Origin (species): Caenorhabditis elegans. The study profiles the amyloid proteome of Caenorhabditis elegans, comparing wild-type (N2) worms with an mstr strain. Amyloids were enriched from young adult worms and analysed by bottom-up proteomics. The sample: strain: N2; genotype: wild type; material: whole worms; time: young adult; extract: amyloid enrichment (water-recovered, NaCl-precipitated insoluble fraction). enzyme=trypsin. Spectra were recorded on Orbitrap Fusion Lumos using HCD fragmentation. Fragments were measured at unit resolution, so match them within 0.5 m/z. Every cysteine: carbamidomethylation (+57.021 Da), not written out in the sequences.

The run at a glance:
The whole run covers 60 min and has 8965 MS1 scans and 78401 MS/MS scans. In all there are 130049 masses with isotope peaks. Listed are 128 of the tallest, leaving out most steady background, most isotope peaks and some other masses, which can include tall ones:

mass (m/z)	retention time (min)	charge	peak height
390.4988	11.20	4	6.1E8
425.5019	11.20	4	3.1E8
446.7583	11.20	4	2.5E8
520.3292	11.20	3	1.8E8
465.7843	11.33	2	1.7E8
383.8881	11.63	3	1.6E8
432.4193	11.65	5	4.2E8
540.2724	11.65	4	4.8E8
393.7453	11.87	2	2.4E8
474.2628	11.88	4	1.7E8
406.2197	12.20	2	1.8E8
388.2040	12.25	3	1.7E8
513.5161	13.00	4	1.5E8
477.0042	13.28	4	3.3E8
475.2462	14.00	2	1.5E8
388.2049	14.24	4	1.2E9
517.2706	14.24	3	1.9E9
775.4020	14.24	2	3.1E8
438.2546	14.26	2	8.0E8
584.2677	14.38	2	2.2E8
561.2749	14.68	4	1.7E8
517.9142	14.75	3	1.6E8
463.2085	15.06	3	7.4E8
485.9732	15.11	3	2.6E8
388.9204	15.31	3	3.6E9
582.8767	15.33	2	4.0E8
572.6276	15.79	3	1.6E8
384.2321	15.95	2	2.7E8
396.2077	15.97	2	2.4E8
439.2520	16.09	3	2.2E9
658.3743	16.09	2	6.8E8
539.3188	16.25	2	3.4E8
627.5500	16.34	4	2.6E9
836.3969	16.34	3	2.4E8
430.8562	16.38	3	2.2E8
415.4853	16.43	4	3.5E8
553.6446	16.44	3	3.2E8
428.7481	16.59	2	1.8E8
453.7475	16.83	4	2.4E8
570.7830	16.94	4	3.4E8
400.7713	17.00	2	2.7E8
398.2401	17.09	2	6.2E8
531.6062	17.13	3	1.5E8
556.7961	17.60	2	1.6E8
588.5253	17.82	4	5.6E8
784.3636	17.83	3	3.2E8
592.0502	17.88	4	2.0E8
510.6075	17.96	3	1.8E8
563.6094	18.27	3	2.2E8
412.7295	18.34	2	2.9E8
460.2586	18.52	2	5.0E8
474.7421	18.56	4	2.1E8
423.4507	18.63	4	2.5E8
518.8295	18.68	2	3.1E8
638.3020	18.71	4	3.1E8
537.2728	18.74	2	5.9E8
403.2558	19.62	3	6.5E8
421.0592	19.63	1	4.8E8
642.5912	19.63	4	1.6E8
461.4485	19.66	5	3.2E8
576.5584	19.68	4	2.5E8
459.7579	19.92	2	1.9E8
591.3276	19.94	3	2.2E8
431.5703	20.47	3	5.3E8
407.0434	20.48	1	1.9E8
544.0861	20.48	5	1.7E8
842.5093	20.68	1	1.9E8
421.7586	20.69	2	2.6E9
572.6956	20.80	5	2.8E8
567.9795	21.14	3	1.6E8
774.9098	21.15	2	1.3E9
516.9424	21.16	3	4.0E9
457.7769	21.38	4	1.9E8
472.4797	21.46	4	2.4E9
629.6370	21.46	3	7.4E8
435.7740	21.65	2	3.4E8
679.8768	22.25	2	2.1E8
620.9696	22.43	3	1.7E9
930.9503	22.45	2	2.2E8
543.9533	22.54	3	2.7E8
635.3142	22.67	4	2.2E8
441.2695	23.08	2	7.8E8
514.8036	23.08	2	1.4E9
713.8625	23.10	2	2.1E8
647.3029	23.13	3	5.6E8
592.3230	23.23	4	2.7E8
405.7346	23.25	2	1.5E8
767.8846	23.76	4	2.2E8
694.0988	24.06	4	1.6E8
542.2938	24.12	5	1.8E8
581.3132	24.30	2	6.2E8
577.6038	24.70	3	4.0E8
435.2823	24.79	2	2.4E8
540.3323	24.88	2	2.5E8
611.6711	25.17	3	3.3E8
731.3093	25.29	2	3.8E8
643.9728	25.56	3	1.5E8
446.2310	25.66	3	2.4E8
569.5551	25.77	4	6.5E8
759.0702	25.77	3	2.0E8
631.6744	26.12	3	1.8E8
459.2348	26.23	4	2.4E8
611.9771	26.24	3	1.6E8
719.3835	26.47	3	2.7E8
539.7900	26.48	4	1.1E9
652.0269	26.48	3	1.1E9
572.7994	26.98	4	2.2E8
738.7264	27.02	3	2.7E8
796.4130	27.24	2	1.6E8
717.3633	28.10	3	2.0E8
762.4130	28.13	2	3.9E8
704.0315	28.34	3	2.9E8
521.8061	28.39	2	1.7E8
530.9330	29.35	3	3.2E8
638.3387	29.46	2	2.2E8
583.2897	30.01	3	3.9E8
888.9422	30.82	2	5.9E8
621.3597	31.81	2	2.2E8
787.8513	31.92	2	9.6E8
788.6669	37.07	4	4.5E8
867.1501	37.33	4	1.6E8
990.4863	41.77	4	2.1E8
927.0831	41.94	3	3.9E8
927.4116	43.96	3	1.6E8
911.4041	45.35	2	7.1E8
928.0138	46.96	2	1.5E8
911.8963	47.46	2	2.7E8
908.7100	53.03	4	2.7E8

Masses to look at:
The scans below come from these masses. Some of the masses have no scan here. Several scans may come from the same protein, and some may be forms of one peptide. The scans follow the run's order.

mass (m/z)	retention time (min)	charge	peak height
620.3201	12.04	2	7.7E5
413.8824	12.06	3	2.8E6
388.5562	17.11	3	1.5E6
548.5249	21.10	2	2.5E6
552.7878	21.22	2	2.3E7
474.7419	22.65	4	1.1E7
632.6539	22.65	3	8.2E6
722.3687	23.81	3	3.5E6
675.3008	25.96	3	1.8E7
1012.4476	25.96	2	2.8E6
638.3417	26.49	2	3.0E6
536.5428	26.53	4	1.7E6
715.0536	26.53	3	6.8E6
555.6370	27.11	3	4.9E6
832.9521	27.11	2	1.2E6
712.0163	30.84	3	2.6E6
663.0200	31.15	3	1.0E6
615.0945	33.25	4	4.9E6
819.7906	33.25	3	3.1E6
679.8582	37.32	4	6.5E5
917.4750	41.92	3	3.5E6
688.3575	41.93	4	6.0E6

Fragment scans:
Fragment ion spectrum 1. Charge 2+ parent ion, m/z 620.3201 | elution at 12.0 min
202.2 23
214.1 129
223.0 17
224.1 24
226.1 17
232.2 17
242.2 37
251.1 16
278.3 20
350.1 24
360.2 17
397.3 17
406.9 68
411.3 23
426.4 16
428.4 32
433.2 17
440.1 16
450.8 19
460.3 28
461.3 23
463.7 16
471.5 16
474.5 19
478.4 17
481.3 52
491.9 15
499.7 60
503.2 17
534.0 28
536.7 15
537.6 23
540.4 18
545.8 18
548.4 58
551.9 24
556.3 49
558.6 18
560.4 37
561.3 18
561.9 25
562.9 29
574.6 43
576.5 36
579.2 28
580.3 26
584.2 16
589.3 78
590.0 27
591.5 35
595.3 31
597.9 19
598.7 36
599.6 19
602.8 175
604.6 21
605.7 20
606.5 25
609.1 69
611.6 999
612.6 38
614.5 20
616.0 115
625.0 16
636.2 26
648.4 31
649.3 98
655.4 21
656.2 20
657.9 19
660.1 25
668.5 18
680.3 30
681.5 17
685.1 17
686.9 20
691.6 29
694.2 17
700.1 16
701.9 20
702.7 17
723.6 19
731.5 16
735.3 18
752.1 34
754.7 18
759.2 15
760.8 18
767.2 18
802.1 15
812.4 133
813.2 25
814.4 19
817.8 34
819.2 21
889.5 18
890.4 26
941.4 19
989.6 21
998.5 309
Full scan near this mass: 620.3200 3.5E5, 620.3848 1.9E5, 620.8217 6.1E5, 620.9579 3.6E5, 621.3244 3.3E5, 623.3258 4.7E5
Explained peaks:
ion	m/z
y5	548.4
y6 +T	649.3
y7 +Y	812.4
y9 +GE	998.5
y10^2+ +I	556.3
b2 +QI	242.2
b2-18	224.1
b4-17	411.3
a2 or y2-18	214.1
p-18^2+	611.6
y7 isotope	813.2
Peptide matches:
* QIGEYTSTKGR, probability 0.99

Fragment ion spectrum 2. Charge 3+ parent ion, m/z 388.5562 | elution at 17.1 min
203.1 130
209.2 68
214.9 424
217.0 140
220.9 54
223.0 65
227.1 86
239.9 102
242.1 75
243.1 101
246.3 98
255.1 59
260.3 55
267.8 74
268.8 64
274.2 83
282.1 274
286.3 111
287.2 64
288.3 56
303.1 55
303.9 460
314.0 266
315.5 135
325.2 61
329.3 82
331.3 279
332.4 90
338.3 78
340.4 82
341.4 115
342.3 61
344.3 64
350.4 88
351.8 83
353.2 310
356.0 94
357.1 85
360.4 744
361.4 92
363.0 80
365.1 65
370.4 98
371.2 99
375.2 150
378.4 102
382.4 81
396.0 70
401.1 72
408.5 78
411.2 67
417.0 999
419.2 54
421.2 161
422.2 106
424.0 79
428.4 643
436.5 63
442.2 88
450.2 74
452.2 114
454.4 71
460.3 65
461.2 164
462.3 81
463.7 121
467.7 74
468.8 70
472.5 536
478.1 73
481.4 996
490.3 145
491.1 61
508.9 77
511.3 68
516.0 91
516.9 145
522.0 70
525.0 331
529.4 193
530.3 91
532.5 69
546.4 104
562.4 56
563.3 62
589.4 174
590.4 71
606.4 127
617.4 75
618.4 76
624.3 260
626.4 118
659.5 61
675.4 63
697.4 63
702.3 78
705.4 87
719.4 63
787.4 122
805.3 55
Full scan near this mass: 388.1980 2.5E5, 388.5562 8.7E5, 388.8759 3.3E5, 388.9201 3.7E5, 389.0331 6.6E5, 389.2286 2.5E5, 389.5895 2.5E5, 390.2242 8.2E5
Explained peaks:
ion	m/z
y2 +RR	331.3
y4 +KF	606.4
y4^2+	303.9
y5 +I	719.4
y5^2+	360.4
y6^2+ +I	417.0
y7^2+ +E	481.4
y8^2+ +S	525.0
b2 +DS	203.1
Peptide matches:
* DSEIIKFRR, probability 0.95

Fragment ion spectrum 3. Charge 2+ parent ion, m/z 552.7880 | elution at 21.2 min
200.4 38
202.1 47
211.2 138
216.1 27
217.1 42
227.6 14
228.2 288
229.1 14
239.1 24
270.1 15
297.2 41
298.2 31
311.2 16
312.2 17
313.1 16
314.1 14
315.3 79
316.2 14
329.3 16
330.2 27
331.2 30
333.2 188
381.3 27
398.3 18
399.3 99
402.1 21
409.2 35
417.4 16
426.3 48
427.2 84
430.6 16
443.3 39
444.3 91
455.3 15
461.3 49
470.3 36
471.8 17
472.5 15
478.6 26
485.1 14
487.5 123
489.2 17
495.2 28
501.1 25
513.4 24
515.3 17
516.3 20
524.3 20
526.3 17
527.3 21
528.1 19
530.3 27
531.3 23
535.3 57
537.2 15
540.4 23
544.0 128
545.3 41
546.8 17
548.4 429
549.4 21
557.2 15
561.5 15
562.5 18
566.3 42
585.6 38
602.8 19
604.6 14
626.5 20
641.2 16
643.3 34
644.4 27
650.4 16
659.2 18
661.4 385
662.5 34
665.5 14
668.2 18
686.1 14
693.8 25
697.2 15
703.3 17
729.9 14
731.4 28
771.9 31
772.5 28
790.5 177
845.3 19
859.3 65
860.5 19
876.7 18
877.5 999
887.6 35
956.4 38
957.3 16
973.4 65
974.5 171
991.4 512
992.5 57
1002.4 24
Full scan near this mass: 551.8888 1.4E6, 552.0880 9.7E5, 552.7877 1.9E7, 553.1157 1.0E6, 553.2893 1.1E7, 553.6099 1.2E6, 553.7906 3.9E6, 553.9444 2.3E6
Explained peaks:
ion	m/z
y2 +WK	333.2
y3 +Q	461.3
y4 +S	548.4
y5 +I	661.4
y6 +E	790.5
y7 +S	877.5
y8 +N	991.4
b2 +IN	228.2
b4 +SE	444.3
y3-18	443.3
y4-18	530.3
y5-18	643.3
y8-17	974.5
y8-18^2+	487.5
b2-17	211.2
b3-18	297.2
b4-18	426.3
b4-17	427.2
p-18^2+	544.0
y4 isotope	549.4
y5 isotope	662.5
y8 isotope	992.5
Peptide matches:
* INSEISQWK, probability 0.99

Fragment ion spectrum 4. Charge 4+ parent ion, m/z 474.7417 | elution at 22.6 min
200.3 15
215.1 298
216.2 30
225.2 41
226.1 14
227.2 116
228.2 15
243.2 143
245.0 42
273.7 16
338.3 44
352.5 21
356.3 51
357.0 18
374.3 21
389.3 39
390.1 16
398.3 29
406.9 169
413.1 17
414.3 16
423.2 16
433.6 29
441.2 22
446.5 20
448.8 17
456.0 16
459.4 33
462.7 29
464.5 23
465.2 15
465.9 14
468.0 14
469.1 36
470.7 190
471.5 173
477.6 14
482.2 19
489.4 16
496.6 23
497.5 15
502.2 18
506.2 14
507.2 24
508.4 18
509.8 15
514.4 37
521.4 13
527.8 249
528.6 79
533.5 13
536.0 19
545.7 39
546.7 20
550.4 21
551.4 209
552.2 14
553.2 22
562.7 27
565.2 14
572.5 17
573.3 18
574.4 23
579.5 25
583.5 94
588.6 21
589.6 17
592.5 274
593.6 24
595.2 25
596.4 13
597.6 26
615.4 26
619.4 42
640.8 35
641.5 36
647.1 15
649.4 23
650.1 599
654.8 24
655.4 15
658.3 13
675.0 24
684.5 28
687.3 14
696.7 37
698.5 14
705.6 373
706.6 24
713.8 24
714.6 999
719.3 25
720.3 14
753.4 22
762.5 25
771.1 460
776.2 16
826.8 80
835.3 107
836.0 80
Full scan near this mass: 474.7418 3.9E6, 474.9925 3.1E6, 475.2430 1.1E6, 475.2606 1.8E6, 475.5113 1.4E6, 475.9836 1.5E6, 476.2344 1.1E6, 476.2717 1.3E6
Explained peaks:
ion	m/z
y6^2+	406.9
y8^2+ +LE	527.8
y9^2+ +E	592.5
y10^2+ +D	650.1
y11^2+ +E	714.6
y12^2+ +I	771.1
y13^2+ +E	835.3
b2 +II	227.2
b3 +E	356.3
y9-18^2+	583.5
y13-18^3+	551.4
y13-18^2+ or y13-17^2+	826.8
Peptide matches:
* IIEIEDELEHERQSR, probability 0.99

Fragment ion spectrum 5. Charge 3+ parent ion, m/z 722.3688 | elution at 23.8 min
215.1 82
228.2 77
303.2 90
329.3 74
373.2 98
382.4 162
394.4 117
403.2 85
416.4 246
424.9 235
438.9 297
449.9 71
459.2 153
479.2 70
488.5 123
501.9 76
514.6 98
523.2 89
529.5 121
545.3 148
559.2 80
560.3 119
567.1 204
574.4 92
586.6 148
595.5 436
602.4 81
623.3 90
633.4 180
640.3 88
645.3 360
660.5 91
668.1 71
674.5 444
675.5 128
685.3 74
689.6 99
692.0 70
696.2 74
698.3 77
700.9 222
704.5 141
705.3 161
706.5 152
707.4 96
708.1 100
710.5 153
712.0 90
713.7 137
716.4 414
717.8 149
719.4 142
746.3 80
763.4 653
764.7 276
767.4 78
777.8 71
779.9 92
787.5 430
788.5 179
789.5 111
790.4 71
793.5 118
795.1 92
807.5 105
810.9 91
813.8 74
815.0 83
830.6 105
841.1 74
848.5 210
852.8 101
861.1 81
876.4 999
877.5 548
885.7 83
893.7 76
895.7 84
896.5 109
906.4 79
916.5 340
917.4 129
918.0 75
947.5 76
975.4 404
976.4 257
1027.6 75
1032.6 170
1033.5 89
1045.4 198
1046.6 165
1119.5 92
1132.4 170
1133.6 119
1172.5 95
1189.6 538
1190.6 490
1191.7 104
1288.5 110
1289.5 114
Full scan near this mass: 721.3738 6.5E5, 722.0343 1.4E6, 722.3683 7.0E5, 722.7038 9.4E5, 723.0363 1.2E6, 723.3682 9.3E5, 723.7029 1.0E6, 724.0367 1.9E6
Explained peaks:
ion	m/z
y2 +KR	303.2
y3 +L	416.4
y4 +E	545.3
y5 +E	674.5
y6 +L	787.5
y6^2+	394.4
y7 +E	916.5
y8 +E	1045.4
y9 +S	1132.4
y9^2+	567.1
y10 +G	1189.6
y10^2+	595.5
y11 +V	1288.5
y11^2+	645.3
b2 +AR	228.2
b7	763.4
b7^2+	382.4
b8 +L	876.4
b8^2+	438.9
b9 +V	975.4
b9^2+	488.5
b10 +G	1032.6
b11 +S	1119.5
b13^2+ +EE	689.6
y8-18	1027.6
b5-18	559.2
b9-18^2+	479.2
b11^2+ or b5-17	560.3
b7-17 or b14^2+	746.3
p-18^3+	716.4
y5 isotope	675.5
y6 isotope	788.5
b8 isotope	877.5
y7 isotope	917.4
b9 isotope	976.4
b10 isotope	1033.5
y9 isotope	1133.6
y10 isotope	1190.6
Peptide matches:
* ARYEGEGLVGSEELEELKR picked at isotope +1, probability 0.99

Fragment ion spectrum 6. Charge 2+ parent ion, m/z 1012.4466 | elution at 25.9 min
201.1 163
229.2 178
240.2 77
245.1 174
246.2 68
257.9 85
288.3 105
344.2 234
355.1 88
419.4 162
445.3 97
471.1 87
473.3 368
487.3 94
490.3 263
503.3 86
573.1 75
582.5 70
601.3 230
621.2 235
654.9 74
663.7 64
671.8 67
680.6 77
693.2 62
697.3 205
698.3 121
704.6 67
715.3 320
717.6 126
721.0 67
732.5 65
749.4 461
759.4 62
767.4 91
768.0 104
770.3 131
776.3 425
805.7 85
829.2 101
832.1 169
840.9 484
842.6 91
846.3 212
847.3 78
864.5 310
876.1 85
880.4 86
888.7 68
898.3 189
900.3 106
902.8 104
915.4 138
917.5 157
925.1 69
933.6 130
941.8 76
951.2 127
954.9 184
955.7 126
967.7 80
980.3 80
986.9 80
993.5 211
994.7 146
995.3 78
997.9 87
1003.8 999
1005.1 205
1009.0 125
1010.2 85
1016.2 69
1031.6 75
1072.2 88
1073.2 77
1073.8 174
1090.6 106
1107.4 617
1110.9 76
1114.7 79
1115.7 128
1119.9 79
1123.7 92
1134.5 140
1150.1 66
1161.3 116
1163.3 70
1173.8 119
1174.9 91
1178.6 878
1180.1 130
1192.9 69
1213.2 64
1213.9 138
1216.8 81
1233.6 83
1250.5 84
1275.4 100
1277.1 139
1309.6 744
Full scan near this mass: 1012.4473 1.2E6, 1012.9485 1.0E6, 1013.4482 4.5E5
Explained peaks:
ion	m/z
y2 +IR	288.3
y4 +AM	490.3
y5 +M	621.2
y6 +Q	749.4
y7 +D	864.5
y8 +E	993.5
y9 +N	1107.4
y10 +A	1178.6
y11 +M	1309.6
y13^2+ +KN	776.3
y14^2+ +E	840.9
y16^2+ +LD	954.9
b2 +DL	229.2
b3 +D	344.2
b4 +E	473.3
b5 +K	601.3
b6 +N	715.3
b7 +M	846.3
b8 +A	917.5
b9 +N	1031.6
b11 +ED	1275.4
y6-17	732.5
b6-18	697.3
a2	201.1
a4	445.3
p-18^2+	1003.8
b7 isotope	847.3
Peptide matches:
* DLDEKNMANEDQMAMIR, probability 0.99

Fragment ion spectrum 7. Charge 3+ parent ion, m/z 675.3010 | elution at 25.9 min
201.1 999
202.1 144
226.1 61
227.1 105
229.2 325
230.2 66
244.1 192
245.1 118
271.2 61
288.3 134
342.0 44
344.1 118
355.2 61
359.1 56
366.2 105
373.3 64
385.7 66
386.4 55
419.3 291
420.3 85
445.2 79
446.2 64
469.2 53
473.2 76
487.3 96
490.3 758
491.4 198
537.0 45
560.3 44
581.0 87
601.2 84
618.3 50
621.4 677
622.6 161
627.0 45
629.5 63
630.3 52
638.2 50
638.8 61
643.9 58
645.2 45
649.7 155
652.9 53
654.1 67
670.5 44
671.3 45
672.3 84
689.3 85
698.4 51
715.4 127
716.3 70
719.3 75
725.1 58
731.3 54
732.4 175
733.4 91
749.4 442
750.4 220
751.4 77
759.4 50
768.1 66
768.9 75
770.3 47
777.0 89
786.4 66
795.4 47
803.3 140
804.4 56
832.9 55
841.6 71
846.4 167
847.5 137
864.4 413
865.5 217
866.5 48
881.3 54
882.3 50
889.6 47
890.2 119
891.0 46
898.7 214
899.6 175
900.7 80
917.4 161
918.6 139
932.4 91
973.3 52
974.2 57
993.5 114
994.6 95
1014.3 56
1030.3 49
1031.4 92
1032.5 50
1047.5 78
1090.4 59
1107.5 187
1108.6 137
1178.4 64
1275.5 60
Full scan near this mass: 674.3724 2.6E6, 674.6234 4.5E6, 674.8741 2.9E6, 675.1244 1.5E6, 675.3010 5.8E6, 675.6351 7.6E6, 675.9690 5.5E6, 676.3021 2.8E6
The same neutral mass as scan 6, in a different charge state and at about the same time. Shared peaks include that scan's b11, y2, y4, y5, y6, y7, y8 and y9.
Explained peaks:
ion	m/z
y2 +IR	288.3
y3 +M	419.3
y4 +A	490.3
y5 +M	621.4
y6 +Q	749.4
y7 +D	864.4
y8 +E	993.5
y9 +N	1107.5
y15^2+	898.7
b2 +DL	229.2
b3 +D	344.1
b4 +E	473.2
b6 +KN	715.4
b7 +M	846.4
b8 +A	917.4
b9 +N	1031.4
b11 +ED	1275.5
b14^2+ +QMA	803.3
y2-17	271.2
y6-17	732.4
a2	201.1
b10^2+ or y10-18^2+	581.0
y3 isotope	420.3
y4 isotope	491.4
y5 isotope	622.6
b6 isotope	716.3
y6-17 isotope	733.4
y6 isotope	750.4
y7 isotope	865.5
b9 isotope	1032.5
y9 isotope	1108.6
Peptide matches:
* DLDEKNMANEDQMAMIR, probability 0.99

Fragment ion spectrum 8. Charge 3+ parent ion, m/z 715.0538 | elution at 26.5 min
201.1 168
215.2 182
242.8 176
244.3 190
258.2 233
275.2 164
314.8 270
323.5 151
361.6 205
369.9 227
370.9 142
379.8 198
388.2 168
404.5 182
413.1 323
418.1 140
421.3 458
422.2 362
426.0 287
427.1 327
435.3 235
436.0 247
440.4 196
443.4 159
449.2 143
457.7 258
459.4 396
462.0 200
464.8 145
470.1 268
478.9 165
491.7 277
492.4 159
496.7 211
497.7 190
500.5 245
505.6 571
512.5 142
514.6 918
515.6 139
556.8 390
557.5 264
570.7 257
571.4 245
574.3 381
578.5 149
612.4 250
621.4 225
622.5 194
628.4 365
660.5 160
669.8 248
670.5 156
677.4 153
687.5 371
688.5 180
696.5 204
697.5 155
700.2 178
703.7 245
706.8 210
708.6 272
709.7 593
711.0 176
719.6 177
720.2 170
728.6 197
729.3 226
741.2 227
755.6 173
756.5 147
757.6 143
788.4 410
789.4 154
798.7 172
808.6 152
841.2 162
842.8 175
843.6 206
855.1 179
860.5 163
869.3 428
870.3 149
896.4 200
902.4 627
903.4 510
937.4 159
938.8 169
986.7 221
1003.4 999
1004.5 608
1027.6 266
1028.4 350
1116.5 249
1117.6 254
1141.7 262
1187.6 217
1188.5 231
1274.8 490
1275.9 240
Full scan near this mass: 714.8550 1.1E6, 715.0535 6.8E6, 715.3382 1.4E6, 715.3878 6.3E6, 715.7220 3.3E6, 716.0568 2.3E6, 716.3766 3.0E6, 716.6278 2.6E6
Explained peaks:
ion	m/z
y2 +QK	275.2
y3 +L	388.2
y4 +A	459.4
y5 +D	574.3
y6 +L	687.5
y7 +T	788.4
y8 +N	902.4
y9 +T	1003.4
y10 +L	1116.5
y11 +A	1187.6
y12 +S	1274.8
b5	628.4
b5^2+	314.8
b7^2+ +QI	435.3
b8^2+ +S	478.9
b9 +A	1027.6
b9^2+	514.6
b11^2+ +LT	621.4
y6 isotope	688.5
y7 isotope	789.4
y9 isotope	1004.5
y12 isotope	1275.9
Peptide matches:
* RKNNDQISALTNTLDALQK, probability 0.99

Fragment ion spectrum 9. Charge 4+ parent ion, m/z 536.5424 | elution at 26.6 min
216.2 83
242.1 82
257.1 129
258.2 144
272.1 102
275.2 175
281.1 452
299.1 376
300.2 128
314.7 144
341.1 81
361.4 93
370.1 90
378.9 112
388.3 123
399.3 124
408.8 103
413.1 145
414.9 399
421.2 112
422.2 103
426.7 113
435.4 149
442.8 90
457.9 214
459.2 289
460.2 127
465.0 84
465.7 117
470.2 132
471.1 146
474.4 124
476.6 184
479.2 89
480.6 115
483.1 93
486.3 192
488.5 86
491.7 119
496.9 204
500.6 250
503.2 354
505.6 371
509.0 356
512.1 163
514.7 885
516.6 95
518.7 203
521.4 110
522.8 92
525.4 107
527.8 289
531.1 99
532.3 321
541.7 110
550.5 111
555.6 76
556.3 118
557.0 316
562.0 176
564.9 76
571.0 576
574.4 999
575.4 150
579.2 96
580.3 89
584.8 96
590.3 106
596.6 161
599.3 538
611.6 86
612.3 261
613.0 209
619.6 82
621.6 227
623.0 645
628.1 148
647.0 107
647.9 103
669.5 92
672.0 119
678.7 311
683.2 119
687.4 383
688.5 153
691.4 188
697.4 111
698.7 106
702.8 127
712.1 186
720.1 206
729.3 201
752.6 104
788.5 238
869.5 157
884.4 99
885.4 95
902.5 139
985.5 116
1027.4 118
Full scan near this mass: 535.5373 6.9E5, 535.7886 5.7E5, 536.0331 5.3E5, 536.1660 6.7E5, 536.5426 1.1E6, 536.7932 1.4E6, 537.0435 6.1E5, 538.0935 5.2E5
The same neutral mass as scan 8, at another charge and at about the same time. Shared peaks include scan 8's b11^2+, y2, y3, y4, y5, y6, y7 and y8.
Explained peaks:
ion	m/z
y2 +QK	275.2
y3 +L	388.3
y4 +A	459.2
y5 +D	574.4
y6 +L	687.4
y7 +T	788.5
y8 +N	902.5
b3 +RKN	399.3
b6^2+ +NDQ	378.9
b7 +I	869.5
b7^2+	435.4
b9 +SA	1027.4
b9^2+	514.7
b10^2+ +L	571.0
b11^2+ +T	621.6
b11^3+	414.9
b12^2+ +N	678.7
p-18^4+	532.3
y5 isotope	575.4
y6 isotope	688.5
Peptide matches:
* RKNNDQISALTNTLDALQK, probability 0.99

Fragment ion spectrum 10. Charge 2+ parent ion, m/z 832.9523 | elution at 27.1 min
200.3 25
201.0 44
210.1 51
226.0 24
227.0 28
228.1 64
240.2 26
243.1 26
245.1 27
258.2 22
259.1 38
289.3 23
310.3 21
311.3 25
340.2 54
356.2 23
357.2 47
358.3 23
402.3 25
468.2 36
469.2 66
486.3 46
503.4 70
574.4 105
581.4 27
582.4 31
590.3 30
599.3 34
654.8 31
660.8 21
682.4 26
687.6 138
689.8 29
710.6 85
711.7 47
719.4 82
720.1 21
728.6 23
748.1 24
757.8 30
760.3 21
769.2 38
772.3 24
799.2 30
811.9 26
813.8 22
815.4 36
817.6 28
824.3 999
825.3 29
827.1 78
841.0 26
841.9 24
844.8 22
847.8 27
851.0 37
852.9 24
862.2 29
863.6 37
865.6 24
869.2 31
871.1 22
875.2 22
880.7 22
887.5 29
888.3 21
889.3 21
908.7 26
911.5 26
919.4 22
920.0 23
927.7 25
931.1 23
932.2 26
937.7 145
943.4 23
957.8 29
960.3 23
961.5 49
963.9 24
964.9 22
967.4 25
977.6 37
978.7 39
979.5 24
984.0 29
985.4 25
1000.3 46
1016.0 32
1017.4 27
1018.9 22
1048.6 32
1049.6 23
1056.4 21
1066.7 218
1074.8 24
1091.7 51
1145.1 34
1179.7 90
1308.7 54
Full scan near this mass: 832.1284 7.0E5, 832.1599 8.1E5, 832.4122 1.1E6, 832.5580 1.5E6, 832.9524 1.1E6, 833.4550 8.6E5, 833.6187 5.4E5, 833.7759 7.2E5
Explained peaks:
ion	m/z
y2 +NR	289.3
y3 +I	402.3
y4 +T	503.4
y5 +A	574.4
y6 +L	687.6
y8 +IH	937.7
y9 +E	1066.7
y10 +L	1179.7
y12^2+ +EE	719.4
b3 +QVE	357.2
b8	978.7
b9 +L	1091.7
y9-18	1048.6
b3-17	340.2
b4-18	468.2
b4-17	469.2
b5-18	581.4
b5-17	582.4
a2	200.3
b6-18 or y12-18^2+	710.6
p-18^2+	824.3
b8 isotope	979.5
Peptide matches:
* QVEELEIHLATINR, probability 0.99

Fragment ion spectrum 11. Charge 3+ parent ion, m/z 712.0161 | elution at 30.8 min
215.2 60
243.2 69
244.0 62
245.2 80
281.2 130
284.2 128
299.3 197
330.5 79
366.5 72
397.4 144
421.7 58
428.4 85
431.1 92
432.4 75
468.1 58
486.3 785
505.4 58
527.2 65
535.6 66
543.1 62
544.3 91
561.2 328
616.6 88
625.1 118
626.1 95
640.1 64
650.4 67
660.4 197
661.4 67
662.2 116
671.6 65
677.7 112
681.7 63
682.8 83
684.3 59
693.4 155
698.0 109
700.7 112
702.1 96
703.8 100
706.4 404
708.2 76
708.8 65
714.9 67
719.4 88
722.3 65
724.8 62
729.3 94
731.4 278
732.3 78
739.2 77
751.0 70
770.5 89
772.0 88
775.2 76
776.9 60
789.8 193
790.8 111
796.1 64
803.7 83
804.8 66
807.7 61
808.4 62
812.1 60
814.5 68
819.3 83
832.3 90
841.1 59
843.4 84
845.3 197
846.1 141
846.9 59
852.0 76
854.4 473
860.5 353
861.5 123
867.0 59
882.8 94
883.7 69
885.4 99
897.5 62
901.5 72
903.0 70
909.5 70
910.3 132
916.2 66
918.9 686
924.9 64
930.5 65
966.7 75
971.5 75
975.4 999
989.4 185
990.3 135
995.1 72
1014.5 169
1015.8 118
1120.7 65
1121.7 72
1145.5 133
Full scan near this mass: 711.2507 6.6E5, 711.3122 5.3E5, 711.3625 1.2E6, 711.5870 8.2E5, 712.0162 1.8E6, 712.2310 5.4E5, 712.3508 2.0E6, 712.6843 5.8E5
Explained peaks:
ion	m/z
y3 +REK	432.4
y4 +E	561.2
y5 +V	660.4
y6 +A	731.4
y7 +E	860.5
y8 +E	989.4
y10^2+ +EM	625.1
y11^2+ +D	682.8
y13^2+ +TL	789.8
y15^2+ +EQ	918.9
y16^2+ +L	975.4
b3 +GKL	299.3
b4 +E	428.4
b7 +QTL	770.5
b8 +D	885.4
b9 +E	1014.5
b10 +M	1145.5
b15^2+	852.0
y4-17	544.3
y8-18	971.5
b3-18 or y4^2+	281.2
b12-18^2+ or y17^3+	693.4
y5 isotope	661.4
y6 isotope	732.3
y7 isotope	861.5
y8 isotope	990.3
Peptide matches:
* GKLEQTLDEMEEAVEREK, probability 0.99

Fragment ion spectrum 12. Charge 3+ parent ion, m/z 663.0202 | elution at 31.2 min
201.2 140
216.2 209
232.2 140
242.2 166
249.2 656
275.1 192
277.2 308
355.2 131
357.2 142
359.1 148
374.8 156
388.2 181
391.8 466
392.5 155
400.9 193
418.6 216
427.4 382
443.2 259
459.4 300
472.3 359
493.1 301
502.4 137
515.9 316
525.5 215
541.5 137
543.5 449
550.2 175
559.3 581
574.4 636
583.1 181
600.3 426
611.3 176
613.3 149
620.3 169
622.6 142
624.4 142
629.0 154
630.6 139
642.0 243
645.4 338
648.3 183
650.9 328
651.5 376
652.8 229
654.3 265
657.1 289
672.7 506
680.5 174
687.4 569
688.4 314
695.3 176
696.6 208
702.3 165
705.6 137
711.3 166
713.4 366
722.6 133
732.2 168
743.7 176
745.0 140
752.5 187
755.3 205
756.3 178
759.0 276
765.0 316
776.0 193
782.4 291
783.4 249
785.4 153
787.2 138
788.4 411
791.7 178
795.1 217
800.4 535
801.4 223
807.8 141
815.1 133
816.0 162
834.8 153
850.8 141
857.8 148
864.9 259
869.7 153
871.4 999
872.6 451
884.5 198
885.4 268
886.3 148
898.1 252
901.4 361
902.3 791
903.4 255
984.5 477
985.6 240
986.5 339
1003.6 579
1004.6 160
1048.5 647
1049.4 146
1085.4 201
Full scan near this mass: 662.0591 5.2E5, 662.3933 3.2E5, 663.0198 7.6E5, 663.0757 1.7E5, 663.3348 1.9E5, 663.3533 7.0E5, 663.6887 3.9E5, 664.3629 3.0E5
Compared with scan 8, this peptide measures about 156.10 Da lighter. Recurring here: scan 8's y2, y3, y4, y5, y6, y7 and y9. Shifted by that mass, divided by the ion's charge: that scan's b5 to 472.3 (b4 here), b8^2+ to 400.9 (b7^2+ here), b9 to 871.4 (b8 here), b11^2+ to 543.5 (b10^2+ here).
Explained peaks:
ion	m/z
y2 +QK	275.1
y3 +L	388.2
y4 +A	459.4
y5 +D	574.4
y6 +L	687.4
y7 +T	788.4
y9 +TN	1003.6
y9^2+	502.4
y10^2+ +L	559.3
y15^2+	816.0
b3 +KNN	357.2
b4 +D	472.3
b6 +QI	713.4
b7^2+ +S	400.9
b8 +A	871.4
b9 +L	984.5
b10^2+ +T	543.5
b12^2+ +NT	650.9
b14^2+ +LD	765.0
y8-18	884.5
b7-18	782.4
b5 or b11^2+	600.3
b7 or b15^2+	800.4
y6 isotope	688.4
b8 isotope	872.6
b9 isotope	985.6
y9 isotope	1004.6
Peptide matches:
* KNNDQISALTNTLDALQK, probability 0.99

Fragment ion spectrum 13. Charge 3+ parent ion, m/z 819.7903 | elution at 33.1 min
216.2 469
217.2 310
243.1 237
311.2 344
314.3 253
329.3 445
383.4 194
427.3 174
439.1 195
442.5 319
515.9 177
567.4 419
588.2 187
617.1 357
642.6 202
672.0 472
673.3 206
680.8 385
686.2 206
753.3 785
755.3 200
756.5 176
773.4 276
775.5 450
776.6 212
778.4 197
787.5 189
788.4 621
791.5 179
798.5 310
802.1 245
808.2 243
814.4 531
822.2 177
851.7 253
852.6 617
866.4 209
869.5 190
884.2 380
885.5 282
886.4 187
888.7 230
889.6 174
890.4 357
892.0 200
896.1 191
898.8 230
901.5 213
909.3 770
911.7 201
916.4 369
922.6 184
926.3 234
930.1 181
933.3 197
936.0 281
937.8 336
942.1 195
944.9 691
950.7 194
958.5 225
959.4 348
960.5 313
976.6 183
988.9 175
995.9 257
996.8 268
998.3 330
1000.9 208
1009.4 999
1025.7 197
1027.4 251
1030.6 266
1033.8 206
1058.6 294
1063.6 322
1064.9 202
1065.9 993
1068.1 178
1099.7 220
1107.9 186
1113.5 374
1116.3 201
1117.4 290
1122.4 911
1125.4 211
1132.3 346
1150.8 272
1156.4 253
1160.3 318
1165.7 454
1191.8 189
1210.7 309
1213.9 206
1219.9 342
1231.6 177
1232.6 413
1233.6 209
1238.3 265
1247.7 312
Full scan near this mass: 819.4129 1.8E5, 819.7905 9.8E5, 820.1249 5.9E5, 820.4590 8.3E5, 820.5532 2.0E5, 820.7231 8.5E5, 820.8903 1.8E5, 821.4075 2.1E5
Explained peaks:
ion	m/z
y6	775.5
y7 +I	888.7
y8 +A	959.4
y9 +A	1030.6
y11^2+ +GS	588.2
y12 +G	1231.6
y13^2+ +Q	680.8
y15^2+ +LT	787.5
b2 +SK	216.2
b3 +L	329.3
b12^2+ or b6	642.6
y6 isotope	776.6
Peptide matches:
* SKLLEALELTQGGSAAIEEKLTR, probability 0.99

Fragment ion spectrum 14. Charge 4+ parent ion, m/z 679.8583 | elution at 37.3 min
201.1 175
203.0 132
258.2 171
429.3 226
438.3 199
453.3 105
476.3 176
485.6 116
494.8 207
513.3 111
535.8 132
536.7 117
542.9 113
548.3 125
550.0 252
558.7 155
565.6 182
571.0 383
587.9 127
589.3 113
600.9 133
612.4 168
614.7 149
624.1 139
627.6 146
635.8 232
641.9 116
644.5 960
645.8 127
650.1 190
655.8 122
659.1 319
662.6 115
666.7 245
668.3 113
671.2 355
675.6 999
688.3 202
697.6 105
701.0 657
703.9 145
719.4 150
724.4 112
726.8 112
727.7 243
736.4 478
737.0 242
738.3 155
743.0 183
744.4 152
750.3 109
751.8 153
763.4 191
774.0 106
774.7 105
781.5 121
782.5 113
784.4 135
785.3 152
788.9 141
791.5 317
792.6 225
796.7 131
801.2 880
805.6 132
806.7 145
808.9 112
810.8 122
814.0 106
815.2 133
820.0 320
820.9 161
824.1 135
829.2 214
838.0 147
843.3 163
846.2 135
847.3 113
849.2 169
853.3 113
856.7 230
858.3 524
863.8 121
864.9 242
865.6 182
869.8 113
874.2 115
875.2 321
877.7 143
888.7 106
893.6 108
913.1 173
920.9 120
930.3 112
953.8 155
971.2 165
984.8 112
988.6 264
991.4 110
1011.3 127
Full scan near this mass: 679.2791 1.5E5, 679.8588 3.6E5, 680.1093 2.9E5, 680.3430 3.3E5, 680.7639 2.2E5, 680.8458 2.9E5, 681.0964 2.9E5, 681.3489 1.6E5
Explained peaks:
ion	m/z
y4	476.3
y5 +I	589.3
y6 +V	688.3
y8 +NK	930.3
y12^2+	644.5
y13^2+ +L	701.0
y14^2+ +A	736.4
y15^2+ +E	801.2
y16^2+ +Q	864.9
y22^3+	820.0
b7	875.2
b7^2+	438.3
b11^2+	659.1
b7-17	858.3
p-18^4+	675.6
Peptide matches:
* QMNRVMDLQEALSAAQNKVISLEK, probability 0.99

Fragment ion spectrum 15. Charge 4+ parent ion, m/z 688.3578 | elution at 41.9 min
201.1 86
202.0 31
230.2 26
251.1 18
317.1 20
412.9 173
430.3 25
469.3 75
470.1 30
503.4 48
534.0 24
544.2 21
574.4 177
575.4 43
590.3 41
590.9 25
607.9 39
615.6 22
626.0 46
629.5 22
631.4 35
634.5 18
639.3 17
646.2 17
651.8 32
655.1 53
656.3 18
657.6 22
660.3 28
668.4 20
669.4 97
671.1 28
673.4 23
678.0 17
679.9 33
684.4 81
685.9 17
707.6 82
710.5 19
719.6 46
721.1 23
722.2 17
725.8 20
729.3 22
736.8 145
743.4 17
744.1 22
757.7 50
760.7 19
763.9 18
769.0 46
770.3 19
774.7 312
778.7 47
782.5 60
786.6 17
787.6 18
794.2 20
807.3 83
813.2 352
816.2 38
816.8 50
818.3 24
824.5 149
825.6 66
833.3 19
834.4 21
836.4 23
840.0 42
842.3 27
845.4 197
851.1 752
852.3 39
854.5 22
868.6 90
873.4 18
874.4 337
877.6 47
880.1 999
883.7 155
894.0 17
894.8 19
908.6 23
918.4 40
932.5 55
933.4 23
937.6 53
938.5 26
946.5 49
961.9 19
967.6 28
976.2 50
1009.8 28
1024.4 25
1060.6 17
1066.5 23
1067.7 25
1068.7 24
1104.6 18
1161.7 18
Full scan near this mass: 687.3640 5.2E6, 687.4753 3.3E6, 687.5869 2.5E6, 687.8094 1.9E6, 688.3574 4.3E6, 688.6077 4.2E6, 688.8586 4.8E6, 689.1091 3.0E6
Relative to scan 10, this peptide measures about 1085.51 Da heavier. The peaks in common include scan 10's y4, y5, y8, y9 and y12^2+.
Explained peaks:
ion	m/z
y4	503.4
y5 +A	574.4
y7 +HL	824.5
y7^2+	412.9
y8 +I	937.6
y9 +E	1066.5
y12^2+ +EEL	719.6
y18^3+	707.6
y19^3+ +S	736.8
y20^3+ +N	774.7
y21^3+ +D	813.2
y22^3+ +N	851.1
y23^3+ +S	880.1
b2 +LS	201.1
b4 +ND	430.3
b5 +N	544.2
b7-17	729.3
y6-18 or y17^3+	669.4
y7-17 or y21-17^3+	807.3
y5 isotope	575.4
y7 isotope	825.6
y8 isotope	938.5
Peptide matches:
* LSNDNSDLARQVEELEIHLATINR, probability 0.99

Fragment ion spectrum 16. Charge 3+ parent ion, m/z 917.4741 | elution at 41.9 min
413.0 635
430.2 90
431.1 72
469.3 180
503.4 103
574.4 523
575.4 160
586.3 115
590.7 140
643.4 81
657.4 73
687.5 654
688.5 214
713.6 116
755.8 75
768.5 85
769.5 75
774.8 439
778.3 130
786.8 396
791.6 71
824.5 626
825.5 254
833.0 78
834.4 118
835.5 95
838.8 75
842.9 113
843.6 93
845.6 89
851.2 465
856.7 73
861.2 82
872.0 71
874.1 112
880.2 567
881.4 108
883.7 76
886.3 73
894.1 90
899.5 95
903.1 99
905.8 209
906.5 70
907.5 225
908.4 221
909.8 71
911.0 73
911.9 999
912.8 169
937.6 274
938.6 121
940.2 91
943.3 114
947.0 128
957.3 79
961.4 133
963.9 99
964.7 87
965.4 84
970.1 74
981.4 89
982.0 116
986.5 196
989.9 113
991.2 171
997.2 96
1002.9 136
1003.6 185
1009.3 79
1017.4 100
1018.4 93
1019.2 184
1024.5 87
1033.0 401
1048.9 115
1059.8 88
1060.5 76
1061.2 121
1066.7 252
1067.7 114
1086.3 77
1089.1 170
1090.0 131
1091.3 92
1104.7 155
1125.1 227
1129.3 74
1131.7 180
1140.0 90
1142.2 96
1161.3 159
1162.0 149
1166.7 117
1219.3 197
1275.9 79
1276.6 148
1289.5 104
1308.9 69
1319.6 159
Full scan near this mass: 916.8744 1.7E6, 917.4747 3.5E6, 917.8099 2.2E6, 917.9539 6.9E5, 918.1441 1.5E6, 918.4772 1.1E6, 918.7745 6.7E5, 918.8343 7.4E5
Same neutral mass as scan 15, in a different charge state and at about the same time. Shared peaks include that scan's y5, y7, y7^2+, y8, y9, y20^3+, y22^3+ and y23^3+.
Explained peaks:
ion	m/z
y4	503.4
y5 +A	574.4
y6 +L	687.5
y7 +H	824.5
y7^2+	413.0
y8 +I	937.6
y9 +E	1066.7
y11 +EL	1308.9
y14^2+ +QVE	833.0
y15^2+ +R	911.0
y18^2+ +DLA	1060.5
y20^2+ +NS	1161.3
y20^3+	774.8
y22^2+ +ND	1275.9
y22^3+	851.2
y23^3+ +S	880.2
b4	430.2
b12^2+	657.4
b14^2+ +EE	786.8
b15^2+ +L	842.9
b16^2+ +E	907.5
b18^2+ +IH	1033.0
b19^2+ +L	1089.1
y5 isotope	575.4
y6 isotope	688.5
y7 isotope	825.5
y8 isotope	938.6
y9 isotope	1067.7
Peptide matches:
* LSNDNSDLARQVEELEIHLATINR, probability 0.99

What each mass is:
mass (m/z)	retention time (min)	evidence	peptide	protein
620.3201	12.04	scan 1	QIGEYTSTKGR	myo-1
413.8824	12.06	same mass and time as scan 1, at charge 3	QIGEYTSTKGR	myo-1
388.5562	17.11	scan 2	DSEIIKFRR	myo-1
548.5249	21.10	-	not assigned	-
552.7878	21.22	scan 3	INSEISQWK	myo-1
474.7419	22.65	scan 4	IIEIEDELEHERQSR	myo-1
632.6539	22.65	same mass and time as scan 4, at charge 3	IIEIEDELEHERQSR	myo-1
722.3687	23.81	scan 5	ARYEGEGLVGSEELEELKR picked at isotope +1	myo-1
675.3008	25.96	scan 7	DLDEKNMANEDQMAMIR	myo-1
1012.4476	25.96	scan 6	DLDEKNMANEDQMAMIR	myo-1
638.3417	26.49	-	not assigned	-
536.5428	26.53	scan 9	RKNNDQISALTNTLDALQK	myo-1
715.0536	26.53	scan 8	RKNNDQISALTNTLDALQK	myo-1
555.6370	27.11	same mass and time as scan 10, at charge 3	QVEELEIHLATINR	myo-1
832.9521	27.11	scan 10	QVEELEIHLATINR	myo-1
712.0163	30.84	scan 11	GKLEQTLDEMEEAVEREK	myo-1
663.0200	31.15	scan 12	KNNDQISALTNTLDALQK	myo-1
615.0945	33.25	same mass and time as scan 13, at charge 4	SKLLEALELTQGGSAAIEEKLTR	myo-1
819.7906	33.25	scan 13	SKLLEALELTQGGSAAIEEKLTR	myo-1
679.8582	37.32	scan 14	QMNRVMDLQEALSAAQNKVISLEK	myo-1
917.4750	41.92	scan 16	LSNDNSDLARQVEELEIHLATINR	myo-1
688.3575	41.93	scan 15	LSNDNSDLARQVEELEIHLATINR	myo-1

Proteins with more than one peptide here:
- Scans 1, 2, 3, 4, 5, 6, 7, 8, 9, 10, 11, 12, 13, 14, 15 and 16: 13 peptides of Myosin-1 (myo-1, P02567). These scans cover residues 892-914, 1032-1049, 1122-1136, 1175-1219, 1276-1310, 1371-1398 and 1400-1423 of its 1938 residues.